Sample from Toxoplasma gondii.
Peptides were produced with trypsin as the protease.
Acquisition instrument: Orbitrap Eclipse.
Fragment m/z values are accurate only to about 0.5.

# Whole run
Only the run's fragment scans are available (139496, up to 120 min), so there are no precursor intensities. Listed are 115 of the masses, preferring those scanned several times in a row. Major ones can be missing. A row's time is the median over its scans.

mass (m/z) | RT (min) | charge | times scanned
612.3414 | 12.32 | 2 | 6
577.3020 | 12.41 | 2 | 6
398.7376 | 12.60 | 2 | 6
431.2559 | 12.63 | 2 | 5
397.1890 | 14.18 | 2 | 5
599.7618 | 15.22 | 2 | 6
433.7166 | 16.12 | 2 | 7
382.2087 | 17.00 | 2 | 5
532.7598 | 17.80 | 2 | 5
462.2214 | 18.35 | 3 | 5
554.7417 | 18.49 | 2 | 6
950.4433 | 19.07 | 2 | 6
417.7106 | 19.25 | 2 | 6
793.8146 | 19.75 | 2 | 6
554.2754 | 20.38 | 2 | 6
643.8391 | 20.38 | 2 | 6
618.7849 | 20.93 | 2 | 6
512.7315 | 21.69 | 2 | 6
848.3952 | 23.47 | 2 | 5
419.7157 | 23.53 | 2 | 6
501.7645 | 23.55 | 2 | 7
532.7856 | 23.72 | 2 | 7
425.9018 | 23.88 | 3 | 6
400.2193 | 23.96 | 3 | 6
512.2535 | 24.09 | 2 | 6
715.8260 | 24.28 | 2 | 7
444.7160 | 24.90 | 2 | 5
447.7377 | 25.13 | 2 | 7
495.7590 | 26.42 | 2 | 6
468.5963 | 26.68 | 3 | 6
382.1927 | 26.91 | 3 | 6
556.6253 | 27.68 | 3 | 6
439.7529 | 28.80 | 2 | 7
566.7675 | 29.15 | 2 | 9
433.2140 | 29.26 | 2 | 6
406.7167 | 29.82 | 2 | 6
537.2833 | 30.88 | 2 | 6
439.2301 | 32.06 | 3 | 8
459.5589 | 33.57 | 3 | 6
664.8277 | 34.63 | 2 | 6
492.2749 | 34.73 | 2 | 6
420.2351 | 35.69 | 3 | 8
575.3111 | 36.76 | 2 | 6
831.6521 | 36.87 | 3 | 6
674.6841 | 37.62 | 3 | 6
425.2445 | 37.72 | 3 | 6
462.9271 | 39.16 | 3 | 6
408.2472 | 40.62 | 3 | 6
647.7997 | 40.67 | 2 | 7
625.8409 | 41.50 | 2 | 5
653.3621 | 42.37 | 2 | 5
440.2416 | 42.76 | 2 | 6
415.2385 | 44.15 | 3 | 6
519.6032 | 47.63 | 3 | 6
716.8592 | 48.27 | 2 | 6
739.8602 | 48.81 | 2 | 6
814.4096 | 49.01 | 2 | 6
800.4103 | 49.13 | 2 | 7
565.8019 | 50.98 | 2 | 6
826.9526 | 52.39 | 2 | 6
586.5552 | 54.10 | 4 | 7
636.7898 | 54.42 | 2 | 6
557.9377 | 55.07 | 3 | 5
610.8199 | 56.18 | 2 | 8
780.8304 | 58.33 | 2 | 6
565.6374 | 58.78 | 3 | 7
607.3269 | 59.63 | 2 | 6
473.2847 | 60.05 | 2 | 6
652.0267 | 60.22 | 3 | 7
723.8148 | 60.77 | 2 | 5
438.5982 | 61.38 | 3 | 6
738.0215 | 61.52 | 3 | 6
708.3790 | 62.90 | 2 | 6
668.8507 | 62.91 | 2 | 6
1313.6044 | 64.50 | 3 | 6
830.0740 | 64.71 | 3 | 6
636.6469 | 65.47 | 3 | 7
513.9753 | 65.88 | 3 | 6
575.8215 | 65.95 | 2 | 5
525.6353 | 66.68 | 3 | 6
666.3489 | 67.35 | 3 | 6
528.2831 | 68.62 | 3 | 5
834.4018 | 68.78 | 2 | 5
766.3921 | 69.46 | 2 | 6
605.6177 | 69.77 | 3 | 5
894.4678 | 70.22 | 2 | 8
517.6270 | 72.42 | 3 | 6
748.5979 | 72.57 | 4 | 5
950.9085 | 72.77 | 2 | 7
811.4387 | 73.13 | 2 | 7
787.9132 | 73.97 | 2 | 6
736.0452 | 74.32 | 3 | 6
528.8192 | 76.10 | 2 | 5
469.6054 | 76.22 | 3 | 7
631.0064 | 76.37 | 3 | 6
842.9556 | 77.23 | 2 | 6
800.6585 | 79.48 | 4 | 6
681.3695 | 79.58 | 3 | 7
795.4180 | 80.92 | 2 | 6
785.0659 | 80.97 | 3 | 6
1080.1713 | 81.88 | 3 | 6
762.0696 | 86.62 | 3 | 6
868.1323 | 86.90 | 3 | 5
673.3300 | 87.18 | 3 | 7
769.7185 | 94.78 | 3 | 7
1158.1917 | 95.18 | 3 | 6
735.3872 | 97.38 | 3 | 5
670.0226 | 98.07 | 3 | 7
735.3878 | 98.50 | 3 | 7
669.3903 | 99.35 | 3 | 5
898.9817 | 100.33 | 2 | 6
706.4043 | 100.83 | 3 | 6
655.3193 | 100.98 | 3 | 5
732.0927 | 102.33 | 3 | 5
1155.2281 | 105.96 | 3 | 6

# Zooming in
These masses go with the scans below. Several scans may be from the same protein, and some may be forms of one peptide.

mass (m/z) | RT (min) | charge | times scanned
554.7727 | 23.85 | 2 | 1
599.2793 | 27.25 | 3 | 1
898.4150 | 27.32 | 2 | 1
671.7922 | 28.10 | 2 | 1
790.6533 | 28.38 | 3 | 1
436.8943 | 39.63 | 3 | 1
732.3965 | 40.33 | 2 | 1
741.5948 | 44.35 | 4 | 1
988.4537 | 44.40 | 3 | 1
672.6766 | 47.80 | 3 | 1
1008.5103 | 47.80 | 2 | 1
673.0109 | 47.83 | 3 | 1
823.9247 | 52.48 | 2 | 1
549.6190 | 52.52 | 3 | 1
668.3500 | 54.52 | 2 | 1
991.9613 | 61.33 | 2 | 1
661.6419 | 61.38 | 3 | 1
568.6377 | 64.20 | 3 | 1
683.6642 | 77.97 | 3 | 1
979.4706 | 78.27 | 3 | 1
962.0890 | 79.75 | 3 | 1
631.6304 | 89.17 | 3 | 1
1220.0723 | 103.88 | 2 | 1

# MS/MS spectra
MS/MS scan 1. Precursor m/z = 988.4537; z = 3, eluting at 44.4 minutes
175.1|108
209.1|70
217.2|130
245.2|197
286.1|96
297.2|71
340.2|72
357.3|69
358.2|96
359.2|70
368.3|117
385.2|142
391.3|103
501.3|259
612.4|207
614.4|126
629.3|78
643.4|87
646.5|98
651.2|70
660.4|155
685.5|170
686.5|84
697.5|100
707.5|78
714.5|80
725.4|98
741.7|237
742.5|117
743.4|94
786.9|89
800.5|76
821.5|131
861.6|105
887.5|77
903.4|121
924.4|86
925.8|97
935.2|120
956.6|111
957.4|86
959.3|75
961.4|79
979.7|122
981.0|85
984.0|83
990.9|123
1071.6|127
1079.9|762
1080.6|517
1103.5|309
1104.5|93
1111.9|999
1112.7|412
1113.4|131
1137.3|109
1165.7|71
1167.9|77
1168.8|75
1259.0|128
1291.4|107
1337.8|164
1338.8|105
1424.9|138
Interpretation: VGGGNPFIPQQC(+57.02)HM(+15.99)SPHSESDALPAASR
Match probability: 90%
From: Uncharacterized protein (TGME49_292950, A0A125YMU5)
Assigned peaks: 1111.9 -> y20(2+); 1103.5 -> y11; 501.3 -> y5; 741.7 -> y20(3+); 245.2 -> y2-NH3; 685.5 -> y7; 1337.8 -> y13; 385.2 -> b5; 821.5 -> b9-H2O; 614.4 -> y6; 935.2 -> y17(2+); 175.1 -> y1; 1338.8 -> y13 M+1; 725.4 -> b8-NH3; 1104.5 -> y11 M+1; 686.5 -> y7 M+1; 714.5 -> a8; 629.3 -> b7; 887.5 -> y9; 1167.9 -> y21(2+); 800.5 -> y8; 357.3 -> a5

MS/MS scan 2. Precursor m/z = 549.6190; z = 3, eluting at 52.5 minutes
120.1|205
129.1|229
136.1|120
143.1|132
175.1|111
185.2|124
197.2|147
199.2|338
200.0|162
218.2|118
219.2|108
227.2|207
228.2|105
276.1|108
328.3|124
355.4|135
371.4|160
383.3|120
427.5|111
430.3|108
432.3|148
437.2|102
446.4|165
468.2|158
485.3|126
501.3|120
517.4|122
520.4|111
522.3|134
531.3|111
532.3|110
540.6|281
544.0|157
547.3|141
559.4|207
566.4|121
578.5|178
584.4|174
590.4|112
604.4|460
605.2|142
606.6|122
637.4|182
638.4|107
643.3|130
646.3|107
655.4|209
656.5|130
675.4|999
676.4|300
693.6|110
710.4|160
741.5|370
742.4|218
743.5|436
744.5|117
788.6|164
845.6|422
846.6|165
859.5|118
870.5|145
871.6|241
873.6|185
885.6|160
Interpretation: QADIGVAM(+15.99)GIAGTEVAK
Match probability: 99%
From: P-type Ca(2+) transporter (Q5IH90)
Assigned peaks: 675.4 -> y7; 604.4 -> y6; 845.6 -> y9; 676.4 -> y7 M+1; 655.4 -> b7; 637.4 -> b7-H2O; 584.4 -> b6; 846.6 -> y9 M+1; 446.4 -> y4; 788.6 -> y8; 544.0 -> precursor-H2O(3+); 605.2 -> y6 M+1; 547.3 -> y5; 522.3 -> b11(2+); 485.3 -> b5; 566.4 -> b6-H2O; 859.5 -> b9; 218.2 -> y2; 430.3 -> b9(2+)

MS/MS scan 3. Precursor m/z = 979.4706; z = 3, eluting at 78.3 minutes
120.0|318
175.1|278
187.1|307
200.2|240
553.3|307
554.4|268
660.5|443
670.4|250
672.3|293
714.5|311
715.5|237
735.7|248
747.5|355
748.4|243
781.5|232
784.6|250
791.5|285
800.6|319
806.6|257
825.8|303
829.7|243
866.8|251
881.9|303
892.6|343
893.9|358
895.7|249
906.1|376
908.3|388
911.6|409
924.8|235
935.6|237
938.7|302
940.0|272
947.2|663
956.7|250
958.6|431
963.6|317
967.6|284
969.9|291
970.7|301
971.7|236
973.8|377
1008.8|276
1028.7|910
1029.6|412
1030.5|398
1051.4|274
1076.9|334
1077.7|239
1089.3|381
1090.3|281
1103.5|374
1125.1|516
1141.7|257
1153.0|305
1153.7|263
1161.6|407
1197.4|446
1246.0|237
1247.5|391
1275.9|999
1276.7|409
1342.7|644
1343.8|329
Interpretation: GEAQGTSTSTSFTIHEC(+57.02)LPALSPGFPSR selected as M+1
Match probability: 90%
From: Uncharacterized protein (TGME49_292950, A0A125YMU5)
Assigned peaks: 1275.9 -> y24(2+); 1028.7 -> y10; 660.5 -> y6; 1029.6 -> y10 M+1; 1247.5 -> y23(2+); 893.9 -> y25(3+); 747.5 -> y7; 120.0 -> imm F; 714.5 -> b8-H2O; 187.1 -> b2; 1153.0 -> y21(2+); 791.5 -> a9; 175.1 -> y1; 1008.8 -> y18(2+); 1141.7 -> y11; 784.6 -> y14(2+); 735.7 -> y20(3+)

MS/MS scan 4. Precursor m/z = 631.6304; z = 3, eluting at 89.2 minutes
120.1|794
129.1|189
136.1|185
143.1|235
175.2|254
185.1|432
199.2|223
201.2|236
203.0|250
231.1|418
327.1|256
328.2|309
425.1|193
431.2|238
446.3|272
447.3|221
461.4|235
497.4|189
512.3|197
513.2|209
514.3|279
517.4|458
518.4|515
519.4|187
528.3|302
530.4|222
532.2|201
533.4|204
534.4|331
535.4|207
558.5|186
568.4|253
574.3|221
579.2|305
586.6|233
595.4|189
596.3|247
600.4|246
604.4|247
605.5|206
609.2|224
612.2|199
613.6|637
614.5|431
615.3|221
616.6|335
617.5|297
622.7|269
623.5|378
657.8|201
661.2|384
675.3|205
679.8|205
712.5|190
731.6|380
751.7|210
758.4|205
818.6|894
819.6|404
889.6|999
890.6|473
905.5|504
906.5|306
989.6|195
Interpretation: DDAEDDPFVASDVASVLK
Match probability: 99%
From: Redoxin domain-containing protein (TGME49_286630, A0A125YMB2)
Assigned peaks: 889.6 -> y9 or y17(2+); 818.6 -> y8; 120.1 -> imm F; 905.5 -> b8; 517.4 -> y5; 231.1 -> b2; 819.6 -> y8 M+1; 661.2 -> b6; 731.6 -> y7; 616.6 -> y6; 906.5 -> b8 M+1; 528.3 -> b5-H2O; 446.3 -> y4; 568.4 -> y11(2+); 431.2 -> b4; 758.4 -> b7; 129.1 -> y1-H2O

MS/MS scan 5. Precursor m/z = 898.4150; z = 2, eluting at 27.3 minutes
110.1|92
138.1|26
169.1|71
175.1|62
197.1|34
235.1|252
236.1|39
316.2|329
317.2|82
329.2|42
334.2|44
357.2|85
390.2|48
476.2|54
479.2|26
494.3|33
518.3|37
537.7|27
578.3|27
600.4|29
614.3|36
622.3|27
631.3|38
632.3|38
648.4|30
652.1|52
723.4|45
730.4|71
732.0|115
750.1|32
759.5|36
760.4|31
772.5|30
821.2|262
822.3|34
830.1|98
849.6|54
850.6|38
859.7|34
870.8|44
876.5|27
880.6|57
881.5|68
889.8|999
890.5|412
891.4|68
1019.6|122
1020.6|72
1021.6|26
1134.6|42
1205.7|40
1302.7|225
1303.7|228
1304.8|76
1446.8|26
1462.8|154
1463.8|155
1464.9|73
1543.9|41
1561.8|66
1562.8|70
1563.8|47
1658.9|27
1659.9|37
Interpretation: HPVC(+57.02)PADC(+57.02)EVLQSQR
Match probability: 99%
From: Uncharacterized protein (TGME49_292950, A0A125YMU5)
Assigned peaks: 889.8 -> precursor-H2O(2+); 316.2 -> b3-H2O; 821.2 -> y14-H2O(2+); 235.1 -> b2; 1303.7 -> y11 M+1; 1302.7 -> y11; 1463.8 -> y12 M+1; 1462.8 -> y12; 1019.6 -> y8; 732.0 -> y12(2+); 830.1 -> y14(2+); 1020.6 -> y8 M+1; 730.4 -> y6; 1562.8 -> y13 M+1; 1561.8 -> y13; 175.1 -> y1; 476.2 -> b4-H2O; 652.1 -> y11(2+); 390.2 -> y3; 334.2 -> b3; 1134.6 -> y9; 1543.9 -> y13-H2O; 1205.7 -> y10; 631.3 -> y5; 518.3 -> y4; 759.5 -> b7-H2O; 614.3 -> y5-NH3; 859.7 -> y7; 494.3 -> b4; 1658.9 -> y14

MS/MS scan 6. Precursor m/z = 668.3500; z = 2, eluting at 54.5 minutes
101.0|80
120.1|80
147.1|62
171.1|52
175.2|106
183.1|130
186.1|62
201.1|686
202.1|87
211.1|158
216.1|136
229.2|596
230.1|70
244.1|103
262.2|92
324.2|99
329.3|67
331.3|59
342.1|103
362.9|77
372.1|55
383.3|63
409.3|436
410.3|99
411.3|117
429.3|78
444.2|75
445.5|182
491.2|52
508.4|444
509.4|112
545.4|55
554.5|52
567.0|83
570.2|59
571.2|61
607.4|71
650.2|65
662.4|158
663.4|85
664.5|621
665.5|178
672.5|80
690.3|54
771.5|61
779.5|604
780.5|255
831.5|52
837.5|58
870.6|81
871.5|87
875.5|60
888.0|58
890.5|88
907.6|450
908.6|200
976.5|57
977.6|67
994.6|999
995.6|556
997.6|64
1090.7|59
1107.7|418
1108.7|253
Interpretation: EVLSQDGVVFSR
Match probability: 99%
From: P-type Ca(2+) transporter (Q5IH90)
Assigned peaks: 994.6 -> y9; 201.1 -> a2; 664.5 -> y6; 779.5 -> y7; 229.2 -> b2; 995.6 -> y9 M+1; 907.6 -> y8; 508.4 -> y4; 409.3 -> y3; 1107.7 -> y10; 780.5 -> y7 M+1; 1108.7 -> y10 M+1; 908.6 -> y8 M+1; 445.5 -> y8-H2O(2+); 665.5 -> y6 M+1; 211.1 -> b2-H2O; 411.3 -> b4-H2O; 509.4 -> y4 M+1; 175.2 -> y1; 244.1 -> y2-H2O; 324.2 -> b3-H2O; 410.3 -> y3 M+1; 262.2 -> y2; 890.5 -> y8-NH3; 672.5 -> b6; 120.1 -> imm F; 429.3 -> b4; 607.4 -> y5; 977.6 -> y9-NH3; 1090.7 -> y10-NH3; 976.5 -> y9-H2O; 554.5 -> y10(2+)

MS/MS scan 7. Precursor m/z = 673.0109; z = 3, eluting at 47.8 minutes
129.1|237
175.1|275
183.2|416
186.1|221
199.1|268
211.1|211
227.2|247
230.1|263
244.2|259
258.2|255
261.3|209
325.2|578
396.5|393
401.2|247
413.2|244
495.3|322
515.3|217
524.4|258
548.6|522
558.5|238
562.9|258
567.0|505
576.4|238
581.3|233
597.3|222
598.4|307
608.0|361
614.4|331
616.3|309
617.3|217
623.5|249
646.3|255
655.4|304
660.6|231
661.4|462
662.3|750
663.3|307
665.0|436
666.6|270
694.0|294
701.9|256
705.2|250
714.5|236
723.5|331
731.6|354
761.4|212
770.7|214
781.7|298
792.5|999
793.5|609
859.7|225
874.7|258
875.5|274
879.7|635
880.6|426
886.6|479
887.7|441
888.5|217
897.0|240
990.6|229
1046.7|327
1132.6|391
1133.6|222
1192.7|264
Interpretation: GSQQNVPINAQSPSLYANK selected as M+1
Match probability: 99%
From: Uncharacterized protein (TGME49_292950, A0A125YMU5)
Assigned peaks: 792.5 -> y7; 793.5 -> y7 M+1; 661.4 -> b13(2+); 614.4 -> b6; 495.3 -> y4; 1192.7 -> y11; 244.2 -> y2-NH3; 701.9 -> y13(2+); 705.2 -> b14(2+); 401.2 -> b4; 990.6 -> y9-NH3; 597.3 -> y11(2+) or b6-NH3; 515.3 -> b5; 761.4 -> b15(2+); 261.3 -> y2

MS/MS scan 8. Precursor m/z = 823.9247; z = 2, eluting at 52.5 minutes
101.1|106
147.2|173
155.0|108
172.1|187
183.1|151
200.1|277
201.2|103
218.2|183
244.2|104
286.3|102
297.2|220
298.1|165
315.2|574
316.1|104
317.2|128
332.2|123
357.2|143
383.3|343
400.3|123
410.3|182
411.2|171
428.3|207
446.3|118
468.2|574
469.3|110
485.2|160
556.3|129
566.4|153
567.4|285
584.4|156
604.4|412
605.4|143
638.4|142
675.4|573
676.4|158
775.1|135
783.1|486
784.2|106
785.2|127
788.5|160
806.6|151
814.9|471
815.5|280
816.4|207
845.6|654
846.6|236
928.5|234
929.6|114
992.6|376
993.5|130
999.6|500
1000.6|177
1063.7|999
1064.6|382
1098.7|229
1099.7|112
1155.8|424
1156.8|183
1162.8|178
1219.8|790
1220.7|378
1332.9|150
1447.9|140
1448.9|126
The same neutral mass as scan 2, at another charge and at about the same time. Recurring here: scan 2's b5, b6, y2, y4, y6, y7, y8 and y9.
Interpretation: QADIGVAM(+15.99)GIAGTEVAK
Match probability: 99%
From: P-type Ca(2+) transporter (Q5IH90)
Assigned peaks: 1063.7 -> y11; 1219.8 -> y13; 845.6 -> y9; 315.2 -> b3; 468.2 -> b5-NH3; 675.4 -> y7; 814.9 -> precursor-H2O(2+); 604.4 -> y6; 1064.6 -> y11 M+1; 1220.7 -> y13 M+1; 992.6 -> y10; 567.4 -> b6-NH3; 200.1 -> b2; 846.6 -> y9 M+1; 297.2 -> b3-H2O; 428.3 -> b4; 172.1 -> a2; 218.2 -> y2; 410.3 -> b4-H2O; 1162.8 -> y12; 147.2 -> y1; 485.2 -> b5; 788.5 -> y8; 676.4 -> y7 M+1; 584.4 -> b6; 566.4 -> b6-H2O; 183.1 -> b2-NH3; 1332.9 -> y14; 605.4 -> y6 M+1; 638.4 -> b7-NH3; 1447.9 -> y15; 993.5 -> y10 M+1; 556.3 -> a6; 317.2 -> y3; 1448.9 -> y15 M+1; 400.3 -> a4; 446.3 -> y4; 469.3 -> b5-NH3 M+1; 101.1 -> a1

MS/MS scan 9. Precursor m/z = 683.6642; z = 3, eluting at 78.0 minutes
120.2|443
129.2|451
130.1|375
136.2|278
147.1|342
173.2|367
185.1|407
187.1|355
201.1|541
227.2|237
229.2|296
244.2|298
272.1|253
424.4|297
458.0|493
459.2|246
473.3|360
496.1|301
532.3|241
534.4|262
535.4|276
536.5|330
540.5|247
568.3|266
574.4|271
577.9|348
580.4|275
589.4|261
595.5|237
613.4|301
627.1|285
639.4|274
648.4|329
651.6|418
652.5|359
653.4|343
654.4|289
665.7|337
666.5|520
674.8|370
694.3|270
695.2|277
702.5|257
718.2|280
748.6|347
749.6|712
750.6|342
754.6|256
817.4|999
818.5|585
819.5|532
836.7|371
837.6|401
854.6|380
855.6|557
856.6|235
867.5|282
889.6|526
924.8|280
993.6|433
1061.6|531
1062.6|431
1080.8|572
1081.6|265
Compared with scan 4, the neutral mass is about 156.10 Da heavier. Recurring here: scan 4's y11(2+). Moved by the same mass: scan 4's b6 to 817.4 (b7 here), b8 to 1061.6 (b9 here).
Interpretation: RDDAEDDPFVASDVASVLK
Match probability: 99%
From: Redoxin domain-containing protein (TGME49_286630, A0A125YMB2)
Assigned peaks: 817.4 -> b7; 1061.6 -> b9; 889.6 -> y9 or y17(2+); 458.0 -> b8(2+); 129.2 -> a1 or y1-H2O; 120.2 -> imm F; 1062.6 -> b9 M+1; 674.8 -> y13(2+); 147.1 -> y1; 244.2 -> a2; 568.3 -> y11(2+); 702.5 -> b6; 272.1 -> b2

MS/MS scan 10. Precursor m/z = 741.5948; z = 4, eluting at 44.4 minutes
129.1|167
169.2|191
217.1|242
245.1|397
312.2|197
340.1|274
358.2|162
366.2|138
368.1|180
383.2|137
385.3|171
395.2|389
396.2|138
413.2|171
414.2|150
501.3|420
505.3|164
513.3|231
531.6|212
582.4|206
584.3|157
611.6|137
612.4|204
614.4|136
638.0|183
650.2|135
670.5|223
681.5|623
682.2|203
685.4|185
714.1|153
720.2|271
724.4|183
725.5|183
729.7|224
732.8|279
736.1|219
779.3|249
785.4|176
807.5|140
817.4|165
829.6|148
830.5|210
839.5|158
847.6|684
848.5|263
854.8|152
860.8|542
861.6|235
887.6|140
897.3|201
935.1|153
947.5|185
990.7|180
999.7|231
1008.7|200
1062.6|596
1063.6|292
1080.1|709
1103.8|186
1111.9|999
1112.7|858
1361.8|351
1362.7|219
Same neutral mass as scan 1, in a different charge state and at about the same time. Recurring here: scan 1's b5, y5, y6, y7, y9, y11, y17(2+) and y20(2+).
Interpretation: VGGGNPFIPQQC(+57.02)HM(+15.99)SPHSESDALPAASR
Match probability: 90%
From: Uncharacterized protein (TGME49_292950, A0A125YMU5)
Assigned peaks: 1111.9 -> y20(2+); 860.8 -> y23(3+); 501.3 -> y5; 245.1 -> y2-NH3; 779.3 -> y21(3+); 612.4 -> b7-NH3; 1103.8 -> y11; 685.4 -> y7; 725.5 -> b8-NH3; 724.4 -> b8-H2O; 368.1 -> b5-NH3; 385.3 -> b5; 129.1 -> a2; 839.5 -> b9; 935.1 -> y17(2+); 887.6 -> y9; 614.4 -> y6; 650.2 -> b18(3+)

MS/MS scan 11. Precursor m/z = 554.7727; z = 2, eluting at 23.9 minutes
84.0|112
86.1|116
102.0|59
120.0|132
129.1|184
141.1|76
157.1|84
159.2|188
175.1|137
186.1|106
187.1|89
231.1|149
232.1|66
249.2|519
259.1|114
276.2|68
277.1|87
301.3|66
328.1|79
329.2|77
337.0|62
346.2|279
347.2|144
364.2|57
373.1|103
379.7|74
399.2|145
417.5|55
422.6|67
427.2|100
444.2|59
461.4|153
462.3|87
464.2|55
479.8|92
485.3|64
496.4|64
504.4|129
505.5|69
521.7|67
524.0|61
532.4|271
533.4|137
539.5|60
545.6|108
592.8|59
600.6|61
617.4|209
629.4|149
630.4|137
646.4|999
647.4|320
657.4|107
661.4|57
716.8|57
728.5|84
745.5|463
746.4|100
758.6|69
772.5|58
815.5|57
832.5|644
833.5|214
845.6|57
Interpretation: EFSVNANATR
Match probability: 99%
From: Uncharacterized protein (TGME49_292950, A0A125YMU5)
Assigned peaks: 646.4 -> y6; 832.5 -> y8; 249.2 -> a2; 745.5 -> y7; 647.4 -> y6 M+1; 346.2 -> b3-H2O; 532.4 -> y5; 461.4 -> y4; 629.4 -> y6-NH3; 175.1 -> y1; 120.0 -> imm F; 746.4 -> y7 M+1; 277.1 -> b2; 728.5 -> y7-NH3; 276.2 -> y2; 444.2 -> y4-NH3; 364.2 -> b3

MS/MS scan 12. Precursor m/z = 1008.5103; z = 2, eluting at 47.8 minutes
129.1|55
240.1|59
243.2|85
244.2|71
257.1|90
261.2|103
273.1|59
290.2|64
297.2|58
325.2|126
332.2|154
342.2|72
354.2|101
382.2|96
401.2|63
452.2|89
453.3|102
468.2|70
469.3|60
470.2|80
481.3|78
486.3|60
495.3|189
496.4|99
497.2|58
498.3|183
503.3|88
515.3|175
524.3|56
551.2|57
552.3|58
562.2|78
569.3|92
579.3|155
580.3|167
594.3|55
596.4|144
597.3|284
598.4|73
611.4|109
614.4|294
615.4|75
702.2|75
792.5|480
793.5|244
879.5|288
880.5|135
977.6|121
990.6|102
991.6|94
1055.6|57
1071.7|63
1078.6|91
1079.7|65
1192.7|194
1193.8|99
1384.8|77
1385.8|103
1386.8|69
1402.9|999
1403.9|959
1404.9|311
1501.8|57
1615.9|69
Interpretation: GSQQNVPINAQSPSLYANK
Match probability: 99%
From: Uncharacterized protein (TGME49_292950, A0A125YMU5)
Assigned peaks: 1402.9 -> y13; 1403.9 -> y13 M+1; 792.5 -> y7; 614.4 -> b6; 879.5 -> y8; 597.3 -> b6-NH3; 793.5 -> y7 M+1; 1192.7 -> y11; 495.3 -> y4; 498.3 -> b5-NH3; 515.3 -> b5; 332.2 -> y3; 596.4 -> b6-H2O; 880.5 -> y8 M+1; 261.2 -> y2; 1385.8 -> y13-NH3; 990.6 -> y9-NH3; 1193.8 -> y11 M+1; 1078.6 -> y10; 243.2 -> y2-H2O; 1384.8 -> y13-H2O; 615.4 -> b6 M+1; 702.2 -> y13(2+); 598.4 -> b6-NH3 M+1; 1615.9 -> y15; 1386.8 -> y13-NH3 M+1; 1079.7 -> y10 M+1; 401.2 -> b4; 273.1 -> b3; 1501.8 -> y14

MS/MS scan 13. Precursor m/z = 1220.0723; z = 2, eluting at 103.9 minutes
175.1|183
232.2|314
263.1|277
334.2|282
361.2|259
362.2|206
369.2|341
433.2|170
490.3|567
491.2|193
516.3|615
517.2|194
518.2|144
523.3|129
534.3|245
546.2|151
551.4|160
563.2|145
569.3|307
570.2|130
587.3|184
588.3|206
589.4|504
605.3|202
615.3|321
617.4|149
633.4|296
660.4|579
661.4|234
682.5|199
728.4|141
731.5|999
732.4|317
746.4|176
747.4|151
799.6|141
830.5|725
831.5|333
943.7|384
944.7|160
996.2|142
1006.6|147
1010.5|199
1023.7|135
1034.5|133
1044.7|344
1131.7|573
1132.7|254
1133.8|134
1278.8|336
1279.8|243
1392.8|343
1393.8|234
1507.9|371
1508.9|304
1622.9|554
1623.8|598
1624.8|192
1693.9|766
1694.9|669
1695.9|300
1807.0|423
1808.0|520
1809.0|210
Interpretation: EAADM(+15.99)VLADDNFSTIVAAVEEGR
Match probability: 99%
From: P-type Ca(2+) transporter (Q5IH90)
Assigned peaks: 731.5 -> y7; 1693.9 -> y16; 830.5 -> y8; 1694.9 -> y16 M+1; 516.3 -> b5-H2O; 1623.8 -> y15 M+1; 660.4 -> y6; 1131.7 -> y11; 490.3 -> y4; 1622.9 -> y15; 1808.0 -> y17 M+1; 589.4 -> y5; 1807.0 -> y17; 943.7 -> y9; 1507.9 -> y14; 1044.7 -> y10; 1392.8 -> y13; 369.2 -> b4-H2O; 1278.8 -> y12; 831.5 -> y8 M+1; 615.3 -> b6-H2O; 732.4 -> y7 M+1; 232.2 -> y2; 1508.9 -> y14 M+1; 633.4 -> b6; 361.2 -> y3; 1132.7 -> y11 M+1; 534.3 -> b5; 1279.8 -> y12 M+1; 1393.8 -> y13 M+1; 661.4 -> y6 M+1; 605.3 -> a6; 517.2 -> b5-H2O M+1; 491.2 -> y4 M+1; 175.1 -> y1; 746.4 -> b7; 944.7 -> y9 M+1; 799.6 -> b8-H2O; 728.4 -> b7-H2O

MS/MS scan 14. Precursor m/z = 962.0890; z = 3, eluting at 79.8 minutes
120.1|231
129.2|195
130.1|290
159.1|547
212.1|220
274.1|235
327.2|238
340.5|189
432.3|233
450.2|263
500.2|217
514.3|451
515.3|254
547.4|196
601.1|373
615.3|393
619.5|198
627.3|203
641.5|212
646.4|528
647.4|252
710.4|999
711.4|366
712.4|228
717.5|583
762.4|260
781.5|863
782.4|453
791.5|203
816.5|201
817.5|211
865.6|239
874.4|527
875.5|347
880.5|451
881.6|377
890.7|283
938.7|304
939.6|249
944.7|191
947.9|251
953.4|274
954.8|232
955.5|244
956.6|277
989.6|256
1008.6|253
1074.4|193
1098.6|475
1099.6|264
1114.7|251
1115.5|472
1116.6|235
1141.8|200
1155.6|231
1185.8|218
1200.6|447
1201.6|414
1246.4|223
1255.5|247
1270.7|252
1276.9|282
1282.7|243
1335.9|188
Interpretation: QLM(+15.99)HWNEC(+57.02)PSWEDFQVAPVYGM(+15.99)K
Match probability: 90%
From: P-type Ca(2+) transporter (Q5IH90)
Assigned peaks: 710.4 -> y6; 781.5 -> y7; 159.1 -> imm W; 1115.5 -> b8; 782.4 -> y7 M+1; 880.5 -> y8; 514.3 -> y4; 711.4 -> y6 M+1; 938.7 -> b14(2+); 1008.6 -> y9; 1270.7 -> y11; 955.5 -> b7; 865.6 -> b13(2+); 1116.6 -> b8 M+1; 1155.6 -> y10; 120.1 -> imm F; 129.2 -> y1-H2O

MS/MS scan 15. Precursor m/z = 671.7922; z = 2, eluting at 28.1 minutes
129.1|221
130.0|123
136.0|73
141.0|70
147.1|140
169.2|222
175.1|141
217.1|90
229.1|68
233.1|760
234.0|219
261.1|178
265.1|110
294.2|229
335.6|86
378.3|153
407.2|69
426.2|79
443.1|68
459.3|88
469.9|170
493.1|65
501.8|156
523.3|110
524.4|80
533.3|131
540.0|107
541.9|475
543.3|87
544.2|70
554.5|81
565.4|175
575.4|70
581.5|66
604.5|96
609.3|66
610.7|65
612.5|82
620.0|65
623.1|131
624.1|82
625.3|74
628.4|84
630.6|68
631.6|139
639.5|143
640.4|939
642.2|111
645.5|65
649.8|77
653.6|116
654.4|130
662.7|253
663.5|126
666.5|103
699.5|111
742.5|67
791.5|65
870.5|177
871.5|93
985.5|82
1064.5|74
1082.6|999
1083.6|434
Interpretation: M(+15.99)IPDGNGC(+57.02)FTSK
Match probability: 99%
From: Redoxin domain-containing protein (TGME49_286630, A0A125YMB2)
Assigned peaks: 1082.6 -> y10; 233.1 -> a2; 541.9 -> y10(2+); 1083.6 -> y10 M+1; 662.7 -> precursor-H2O(2+); 129.1 -> y1-H2O; 261.1 -> b2; 870.5 -> y8; 147.1 -> y1; 642.2 -> y5; 699.5 -> y6; 871.5 -> y8 M+1; 217.1 -> y2-NH3; 985.5 -> y9; 1064.5 -> y10-H2O; 407.2 -> y7(2+); 493.1 -> y9(2+)

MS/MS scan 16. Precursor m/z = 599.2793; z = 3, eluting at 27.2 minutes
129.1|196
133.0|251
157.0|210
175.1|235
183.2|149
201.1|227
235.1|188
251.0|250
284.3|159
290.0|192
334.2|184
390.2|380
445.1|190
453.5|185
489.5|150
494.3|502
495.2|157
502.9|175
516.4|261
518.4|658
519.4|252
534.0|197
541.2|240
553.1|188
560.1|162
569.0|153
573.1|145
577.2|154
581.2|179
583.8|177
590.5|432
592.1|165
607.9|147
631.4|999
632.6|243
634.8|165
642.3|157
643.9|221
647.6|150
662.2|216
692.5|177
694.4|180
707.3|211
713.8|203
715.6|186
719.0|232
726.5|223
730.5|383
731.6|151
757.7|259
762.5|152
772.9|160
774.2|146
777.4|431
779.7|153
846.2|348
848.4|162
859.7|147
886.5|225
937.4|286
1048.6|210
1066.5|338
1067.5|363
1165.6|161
Same neutral mass as scan 5, in a different charge state and at about the same time. Recurring here: scan 5's b2, b3, b4, y1, y3, y4, y5 and y6.
Interpretation: HPVC(+57.02)PADC(+57.02)EVLQSQR
Match probability: 99%
From: Uncharacterized protein (TGME49_292950, A0A125YMU5)
Assigned peaks: 631.4 -> y5; 518.4 -> y4; 494.3 -> b4; 777.4 -> b7; 730.5 -> y6; 390.2 -> y3; 1066.5 -> b9; 937.4 -> b8; 519.4 -> y4 M+1; 632.6 -> y5 M+1; 175.1 -> y1; 534.0 -> b9(2+); 235.1 -> b2; 334.2 -> b3; 1165.6 -> b10; 495.2 -> b4 M+1; 731.6 -> y6 M+1

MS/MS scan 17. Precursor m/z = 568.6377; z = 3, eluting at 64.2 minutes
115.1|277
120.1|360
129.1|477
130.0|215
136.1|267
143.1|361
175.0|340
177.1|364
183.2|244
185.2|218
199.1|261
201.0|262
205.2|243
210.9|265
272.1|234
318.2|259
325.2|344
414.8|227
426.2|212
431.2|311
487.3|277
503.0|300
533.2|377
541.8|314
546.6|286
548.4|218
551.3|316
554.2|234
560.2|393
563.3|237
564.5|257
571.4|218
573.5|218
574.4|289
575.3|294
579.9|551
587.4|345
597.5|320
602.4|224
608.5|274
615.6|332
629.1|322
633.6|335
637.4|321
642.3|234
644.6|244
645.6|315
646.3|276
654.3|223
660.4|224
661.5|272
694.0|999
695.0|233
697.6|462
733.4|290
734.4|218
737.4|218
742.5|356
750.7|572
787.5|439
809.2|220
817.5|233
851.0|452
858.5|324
Interpretation: GFLLDEEIKVQQER
Match probability: 85%
From: Uncharacterized protein (TGME49_292950, A0A125YMU5)
Assigned peaks: 694.0 -> y11(2+); 750.7 -> y12(2+); 579.9 -> y9(2+); 787.5 -> y6; 560.2 -> y4; 177.1 -> a2; 120.1 -> imm F; 175.0 -> y1; 637.4 -> y10(2+); 431.2 -> b4; 318.2 -> b3; 205.2 -> b2; 642.3 -> y5-NH3

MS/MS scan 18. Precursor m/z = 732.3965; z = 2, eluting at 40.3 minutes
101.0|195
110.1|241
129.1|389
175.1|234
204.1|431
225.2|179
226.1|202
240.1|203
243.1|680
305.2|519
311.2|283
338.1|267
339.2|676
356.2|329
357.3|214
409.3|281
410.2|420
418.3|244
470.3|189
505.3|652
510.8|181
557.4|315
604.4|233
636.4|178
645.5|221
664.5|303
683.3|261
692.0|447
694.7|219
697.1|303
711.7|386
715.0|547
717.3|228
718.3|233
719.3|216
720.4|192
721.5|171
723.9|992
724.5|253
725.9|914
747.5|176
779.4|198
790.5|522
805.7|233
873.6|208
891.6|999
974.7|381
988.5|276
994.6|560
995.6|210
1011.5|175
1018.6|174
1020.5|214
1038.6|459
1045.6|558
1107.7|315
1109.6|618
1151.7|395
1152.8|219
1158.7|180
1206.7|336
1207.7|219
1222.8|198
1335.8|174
Relative to scan 6, this peptide measures about 128.09 Da heavier. Shared peaks include that scan's y1, y3, y6, y7, y9 and y10. Moved by the same mass: scan 6's b4 to 557.4 (b5 here).
Interpretation: KEVLSQDGVVFSR
Match probability: 99%
From: P-type Ca(2+) transporter (Q5IH90)
Assigned peaks: 723.9 -> precursor-H2O(2+); 339.2 -> b3-H2O; 994.6 -> y9; 1206.7 -> y11; 1107.7 -> y10; 557.4 -> b5; 664.5 -> y6; 409.3 -> y3; 175.1 -> y1; 645.5 -> b12(2+); 1207.7 -> y11 M+1; 995.6 -> y9 M+1; 240.1 -> b2-H2O; 779.4 -> y7; 101.0 -> a1; 470.3 -> b4; 1335.8 -> y12

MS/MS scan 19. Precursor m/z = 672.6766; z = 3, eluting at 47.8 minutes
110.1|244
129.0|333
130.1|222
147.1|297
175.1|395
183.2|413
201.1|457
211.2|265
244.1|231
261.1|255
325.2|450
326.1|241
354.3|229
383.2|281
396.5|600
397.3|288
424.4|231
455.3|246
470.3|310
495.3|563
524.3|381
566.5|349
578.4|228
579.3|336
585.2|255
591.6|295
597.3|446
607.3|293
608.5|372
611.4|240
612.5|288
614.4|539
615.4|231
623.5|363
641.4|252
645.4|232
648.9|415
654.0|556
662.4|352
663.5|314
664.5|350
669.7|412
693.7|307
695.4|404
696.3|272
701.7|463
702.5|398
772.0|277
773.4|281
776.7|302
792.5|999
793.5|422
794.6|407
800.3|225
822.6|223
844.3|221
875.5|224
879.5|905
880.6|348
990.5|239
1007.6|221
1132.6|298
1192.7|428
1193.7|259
The same neutral mass as scan 12, in a different charge state and at about the same time. The peaks in common include that scan's b6, y2, y4, y7, y8 and y11.
Interpretation: GSQQNVPINAQSPSLYANK
Match probability: 99%
From: Uncharacterized protein (TGME49_292950, A0A125YMU5)
Assigned peaks: 792.5 -> y7; 879.5 -> y8; 495.3 -> y4; 614.4 -> b6; 1192.7 -> y11; 793.5 -> y7 M+1; 695.4 -> y6; 608.5 -> y5; 880.6 -> y8 M+1; 147.1 -> y1; 383.2 -> b4-H2O; 1193.7 -> y11 M+1; 261.1 -> y2; 990.5 -> y9-NH3; 244.1 -> y2-NH3; 615.4 -> b6 M+1; 1007.6 -> y9

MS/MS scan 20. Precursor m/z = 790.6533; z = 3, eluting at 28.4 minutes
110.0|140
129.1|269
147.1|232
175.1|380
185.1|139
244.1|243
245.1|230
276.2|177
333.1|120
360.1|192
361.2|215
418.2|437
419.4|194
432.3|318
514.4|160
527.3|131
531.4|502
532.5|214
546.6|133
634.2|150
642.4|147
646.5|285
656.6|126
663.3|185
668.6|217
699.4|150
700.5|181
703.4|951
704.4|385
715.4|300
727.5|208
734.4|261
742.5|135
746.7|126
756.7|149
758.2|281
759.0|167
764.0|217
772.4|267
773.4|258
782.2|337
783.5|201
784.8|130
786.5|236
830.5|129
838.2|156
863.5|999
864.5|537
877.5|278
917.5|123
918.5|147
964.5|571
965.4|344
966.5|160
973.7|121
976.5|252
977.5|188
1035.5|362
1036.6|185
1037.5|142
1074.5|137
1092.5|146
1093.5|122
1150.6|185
Interpretation: SSSPKDDC(+57.02)VDEDATC(+57.02)GDIGGER
Match probability: 99%
From: Uncharacterized protein (TGME49_292950, A0A125YMU5)
Assigned peaks: 863.5 -> y8; 703.4 -> y7; 964.5 -> y9; 864.5 -> y8 M+1; 531.4 -> y5; 418.2 -> y4; 704.4 -> y7 M+1; 175.1 -> y1 or b2; 1035.5 -> y10; 965.4 -> y9 M+1; 432.3 -> y8(2+); 646.5 -> y6; 877.5 -> b8; 976.5 -> b9; 244.1 -> b3-H2O or b5(2+); 668.6 -> b12(2+); 361.2 -> y3; 532.5 -> y5 M+1; 977.5 -> b9 M+1; 1036.6 -> y10 M+1; 1150.6 -> y11; 514.4 -> y5-NH3; 699.4 -> b7-H2O; 1074.5 -> b10-NH3; 546.6 -> b10(2+); 784.8 -> precursor-H2O(3+)

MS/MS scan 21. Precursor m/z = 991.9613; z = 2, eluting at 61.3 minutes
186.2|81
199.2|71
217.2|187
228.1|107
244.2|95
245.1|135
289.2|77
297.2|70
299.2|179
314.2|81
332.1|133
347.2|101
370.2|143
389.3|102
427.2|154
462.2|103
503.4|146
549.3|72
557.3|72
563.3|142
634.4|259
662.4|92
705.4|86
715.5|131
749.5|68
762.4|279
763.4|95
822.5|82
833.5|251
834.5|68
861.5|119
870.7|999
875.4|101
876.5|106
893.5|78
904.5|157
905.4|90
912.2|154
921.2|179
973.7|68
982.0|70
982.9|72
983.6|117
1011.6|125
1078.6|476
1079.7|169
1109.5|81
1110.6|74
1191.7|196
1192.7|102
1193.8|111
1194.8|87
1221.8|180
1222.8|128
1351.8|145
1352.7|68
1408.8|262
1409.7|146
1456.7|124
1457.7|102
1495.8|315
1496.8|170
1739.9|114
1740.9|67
Interpretation: AATPFSGC(+57.02)LSSAAGAATDAEK
Match probability: 99%
From: Uncharacterized protein (TGME49_292950, A0A125YMU5)
Assigned peaks: 870.7 -> y18(2+); 1078.6 -> y12; 1495.8 -> y16; 762.4 -> y8; 1408.8 -> y15; 634.4 -> y6; 833.5 -> y9; 1191.7 -> y13; 1221.8 -> b13; 921.2 -> y19(2+); 1496.8 -> y16 M+1; 904.5 -> y10; 1409.7 -> y15 M+1; 1351.8 -> y14; 563.3 -> y5; 1222.8 -> b13 M+1; 861.5 -> y18-H2O(2+); 1739.9 -> y18; 462.2 -> y4; 1192.7 -> y13 M+1; 347.2 -> y3; 763.4 -> y8 M+1; 244.2 -> b3; 705.4 -> y7; 557.3 -> b6-H2O; 1352.7 -> y14 M+1; 834.5 -> y9 M+1; 973.7 -> y11-H2O; 1740.9 -> y18 M+1

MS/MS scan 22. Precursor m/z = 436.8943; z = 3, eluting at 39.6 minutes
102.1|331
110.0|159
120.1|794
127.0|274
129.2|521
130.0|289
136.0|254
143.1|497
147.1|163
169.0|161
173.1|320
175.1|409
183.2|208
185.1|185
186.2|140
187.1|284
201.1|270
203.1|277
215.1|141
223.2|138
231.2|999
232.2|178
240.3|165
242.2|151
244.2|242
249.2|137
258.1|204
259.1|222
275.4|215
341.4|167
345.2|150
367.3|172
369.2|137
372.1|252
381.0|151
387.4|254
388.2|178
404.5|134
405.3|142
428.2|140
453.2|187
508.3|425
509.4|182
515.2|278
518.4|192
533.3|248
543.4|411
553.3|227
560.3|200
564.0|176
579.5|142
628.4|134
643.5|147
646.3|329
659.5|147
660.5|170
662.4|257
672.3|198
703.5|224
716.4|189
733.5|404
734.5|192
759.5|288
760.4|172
Interpretation: EFEGLSLEEKK
Match probability: 99%
From: P-type Ca(2+) transporter (Q5IH90)
Assigned peaks: 120.1 -> imm F; 129.2 -> y1-H2O; 733.5 -> y6; 102.1 -> a1; 646.3 -> y5; 533.3 -> y4; 259.1 -> b2-H2O; 275.4 -> y2; 734.5 -> y6 M+1; 453.2 -> b8(2+); 367.3 -> y6(2+); 147.1 -> y1; 249.2 -> a2

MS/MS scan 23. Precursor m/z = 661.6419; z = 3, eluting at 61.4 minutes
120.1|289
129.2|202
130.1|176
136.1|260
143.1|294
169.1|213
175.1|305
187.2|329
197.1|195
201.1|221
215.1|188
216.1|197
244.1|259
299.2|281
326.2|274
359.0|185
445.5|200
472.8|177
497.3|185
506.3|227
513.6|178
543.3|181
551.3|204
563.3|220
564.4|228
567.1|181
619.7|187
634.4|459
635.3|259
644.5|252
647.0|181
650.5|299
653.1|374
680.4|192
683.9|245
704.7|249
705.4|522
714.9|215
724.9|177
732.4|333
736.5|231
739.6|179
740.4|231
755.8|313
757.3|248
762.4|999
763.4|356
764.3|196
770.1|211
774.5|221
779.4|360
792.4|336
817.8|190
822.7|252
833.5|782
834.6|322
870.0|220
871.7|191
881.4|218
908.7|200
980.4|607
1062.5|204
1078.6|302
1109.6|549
The same neutral mass as scan 21, at another charge and at about the same time. The peaks in common include scan 21's b3, y5, y6, y7, y8, y9 and y12.
Interpretation: AATPFSGC(+57.02)LSSAAGAATDAEK
Match probability: 99%
From: Uncharacterized protein (TGME49_292950, A0A125YMU5)
Assigned peaks: 762.4 -> y8; 833.5 -> y9; 705.4 -> y7; 634.4 -> y6; 763.4 -> y8 M+1; 792.4 -> b8; 834.6 -> y9 M+1; 1078.6 -> y12; 143.1 -> b2; 120.1 -> imm F; 244.1 -> b3; 704.7 -> y15(2+); 563.3 -> y5; 129.2 -> y1-H2O; 216.1 -> a3; 567.1 -> b12-H2O(2+); 739.6 -> y16-H2O(2+)

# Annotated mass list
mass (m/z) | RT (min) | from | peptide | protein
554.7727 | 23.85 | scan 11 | EFSVNANATR | Uncharacterized protein (A0A125YMU5)
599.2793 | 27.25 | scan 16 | HPVC(+57.02)PADC(+57.02)EVLQSQR | Uncharacterized protein (A0A125YMU5)
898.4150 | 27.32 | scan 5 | HPVC(+57.02)PADC(+57.02)EVLQSQR | Uncharacterized protein (A0A125YMU5)
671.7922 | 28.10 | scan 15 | M(+15.99)IPDGNGC(+57.02)FTSK | Redoxin domain-containing protein (A0A125YMB2)
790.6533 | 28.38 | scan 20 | SSSPKDDC(+57.02)VDEDATC(+57.02)GDIGGER | Uncharacterized protein (A0A125YMU5)
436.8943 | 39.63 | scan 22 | EFEGLSLEEKK | P-type Ca(2+) transporter (Q5IH90)
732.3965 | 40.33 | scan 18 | KEVLSQDGVVFSR | P-type Ca(2+) transporter (Q5IH90)
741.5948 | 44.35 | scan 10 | VGGGNPFIPQQC(+57.02)HM(+15.99)SPHSESDALPAASR | Uncharacterized protein (A0A125YMU5)
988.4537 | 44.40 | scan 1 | VGGGNPFIPQQC(+57.02)HM(+15.99)SPHSESDALPAASR | Uncharacterized protein (A0A125YMU5)
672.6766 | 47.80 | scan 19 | GSQQNVPINAQSPSLYANK | Uncharacterized protein (A0A125YMU5)
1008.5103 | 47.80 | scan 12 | GSQQNVPINAQSPSLYANK | Uncharacterized protein (A0A125YMU5)
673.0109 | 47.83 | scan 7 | GSQQNVPINAQSPSLYANK selected as M+1 | Uncharacterized protein (A0A125YMU5)
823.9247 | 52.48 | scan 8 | QADIGVAM(+15.99)GIAGTEVAK | P-type Ca(2+) transporter (Q5IH90)
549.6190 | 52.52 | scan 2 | QADIGVAM(+15.99)GIAGTEVAK | P-type Ca(2+) transporter (Q5IH90)
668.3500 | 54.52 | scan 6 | EVLSQDGVVFSR | P-type Ca(2+) transporter (Q5IH90)
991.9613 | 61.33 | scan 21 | AATPFSGC(+57.02)LSSAAGAATDAEK | Uncharacterized protein (A0A125YMU5)
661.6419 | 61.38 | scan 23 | AATPFSGC(+57.02)LSSAAGAATDAEK | Uncharacterized protein (A0A125YMU5)
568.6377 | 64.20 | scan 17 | GFLLDEEIKVQQER | Uncharacterized protein (A0A125YMU5)
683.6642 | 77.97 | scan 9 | RDDAEDDPFVASDVASVLK | Redoxin domain-containing protein (A0A125YMB2)
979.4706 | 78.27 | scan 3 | GEAQGTSTSTSFTIHEC(+57.02)LPALSPGFPSR selected as M+1 | Uncharacterized protein (A0A125YMU5)
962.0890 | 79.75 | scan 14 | QLM(+15.99)HWNEC(+57.02)PSWEDFQVAPVYGM(+15.99)K | P-type Ca(2+) transporter (Q5IH90)
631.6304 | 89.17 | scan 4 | DDAEDDPFVASDVASVLK | Redoxin domain-containing protein (A0A125YMB2)
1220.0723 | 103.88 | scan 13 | EAADM(+15.99)VLADDNFSTIVAAVEEGR | P-type Ca(2+) transporter (Q5IH90)

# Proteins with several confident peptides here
- Scans 1, 3, 5, 7, 10, 11, 12, 16, 17, 19, 20, 21 and 23: 8 peptides of Uncharacterized protein (TGME49_292950, A0A125YMU5). These scans cover residues 44-57, 83-101, 112-126, 169-196, 215-224, 235-262, 305-325 and 405-426 of its 1979 residues.
- Scans 2, 6, 8, 13, 14, 18 and 22: 6 peptides of P-type Ca(2+) transporter (Q5IH90). These scans cover residues 721-743, 778-817 and 940-962 of its 1093 residues.
- Scans 4, 9 and 15: 3 peptides of Redoxin domain-containing protein (TGME49_286630, A0A125YMB2). These scans cover residues 214-225 and 263-281 of its 292 residues.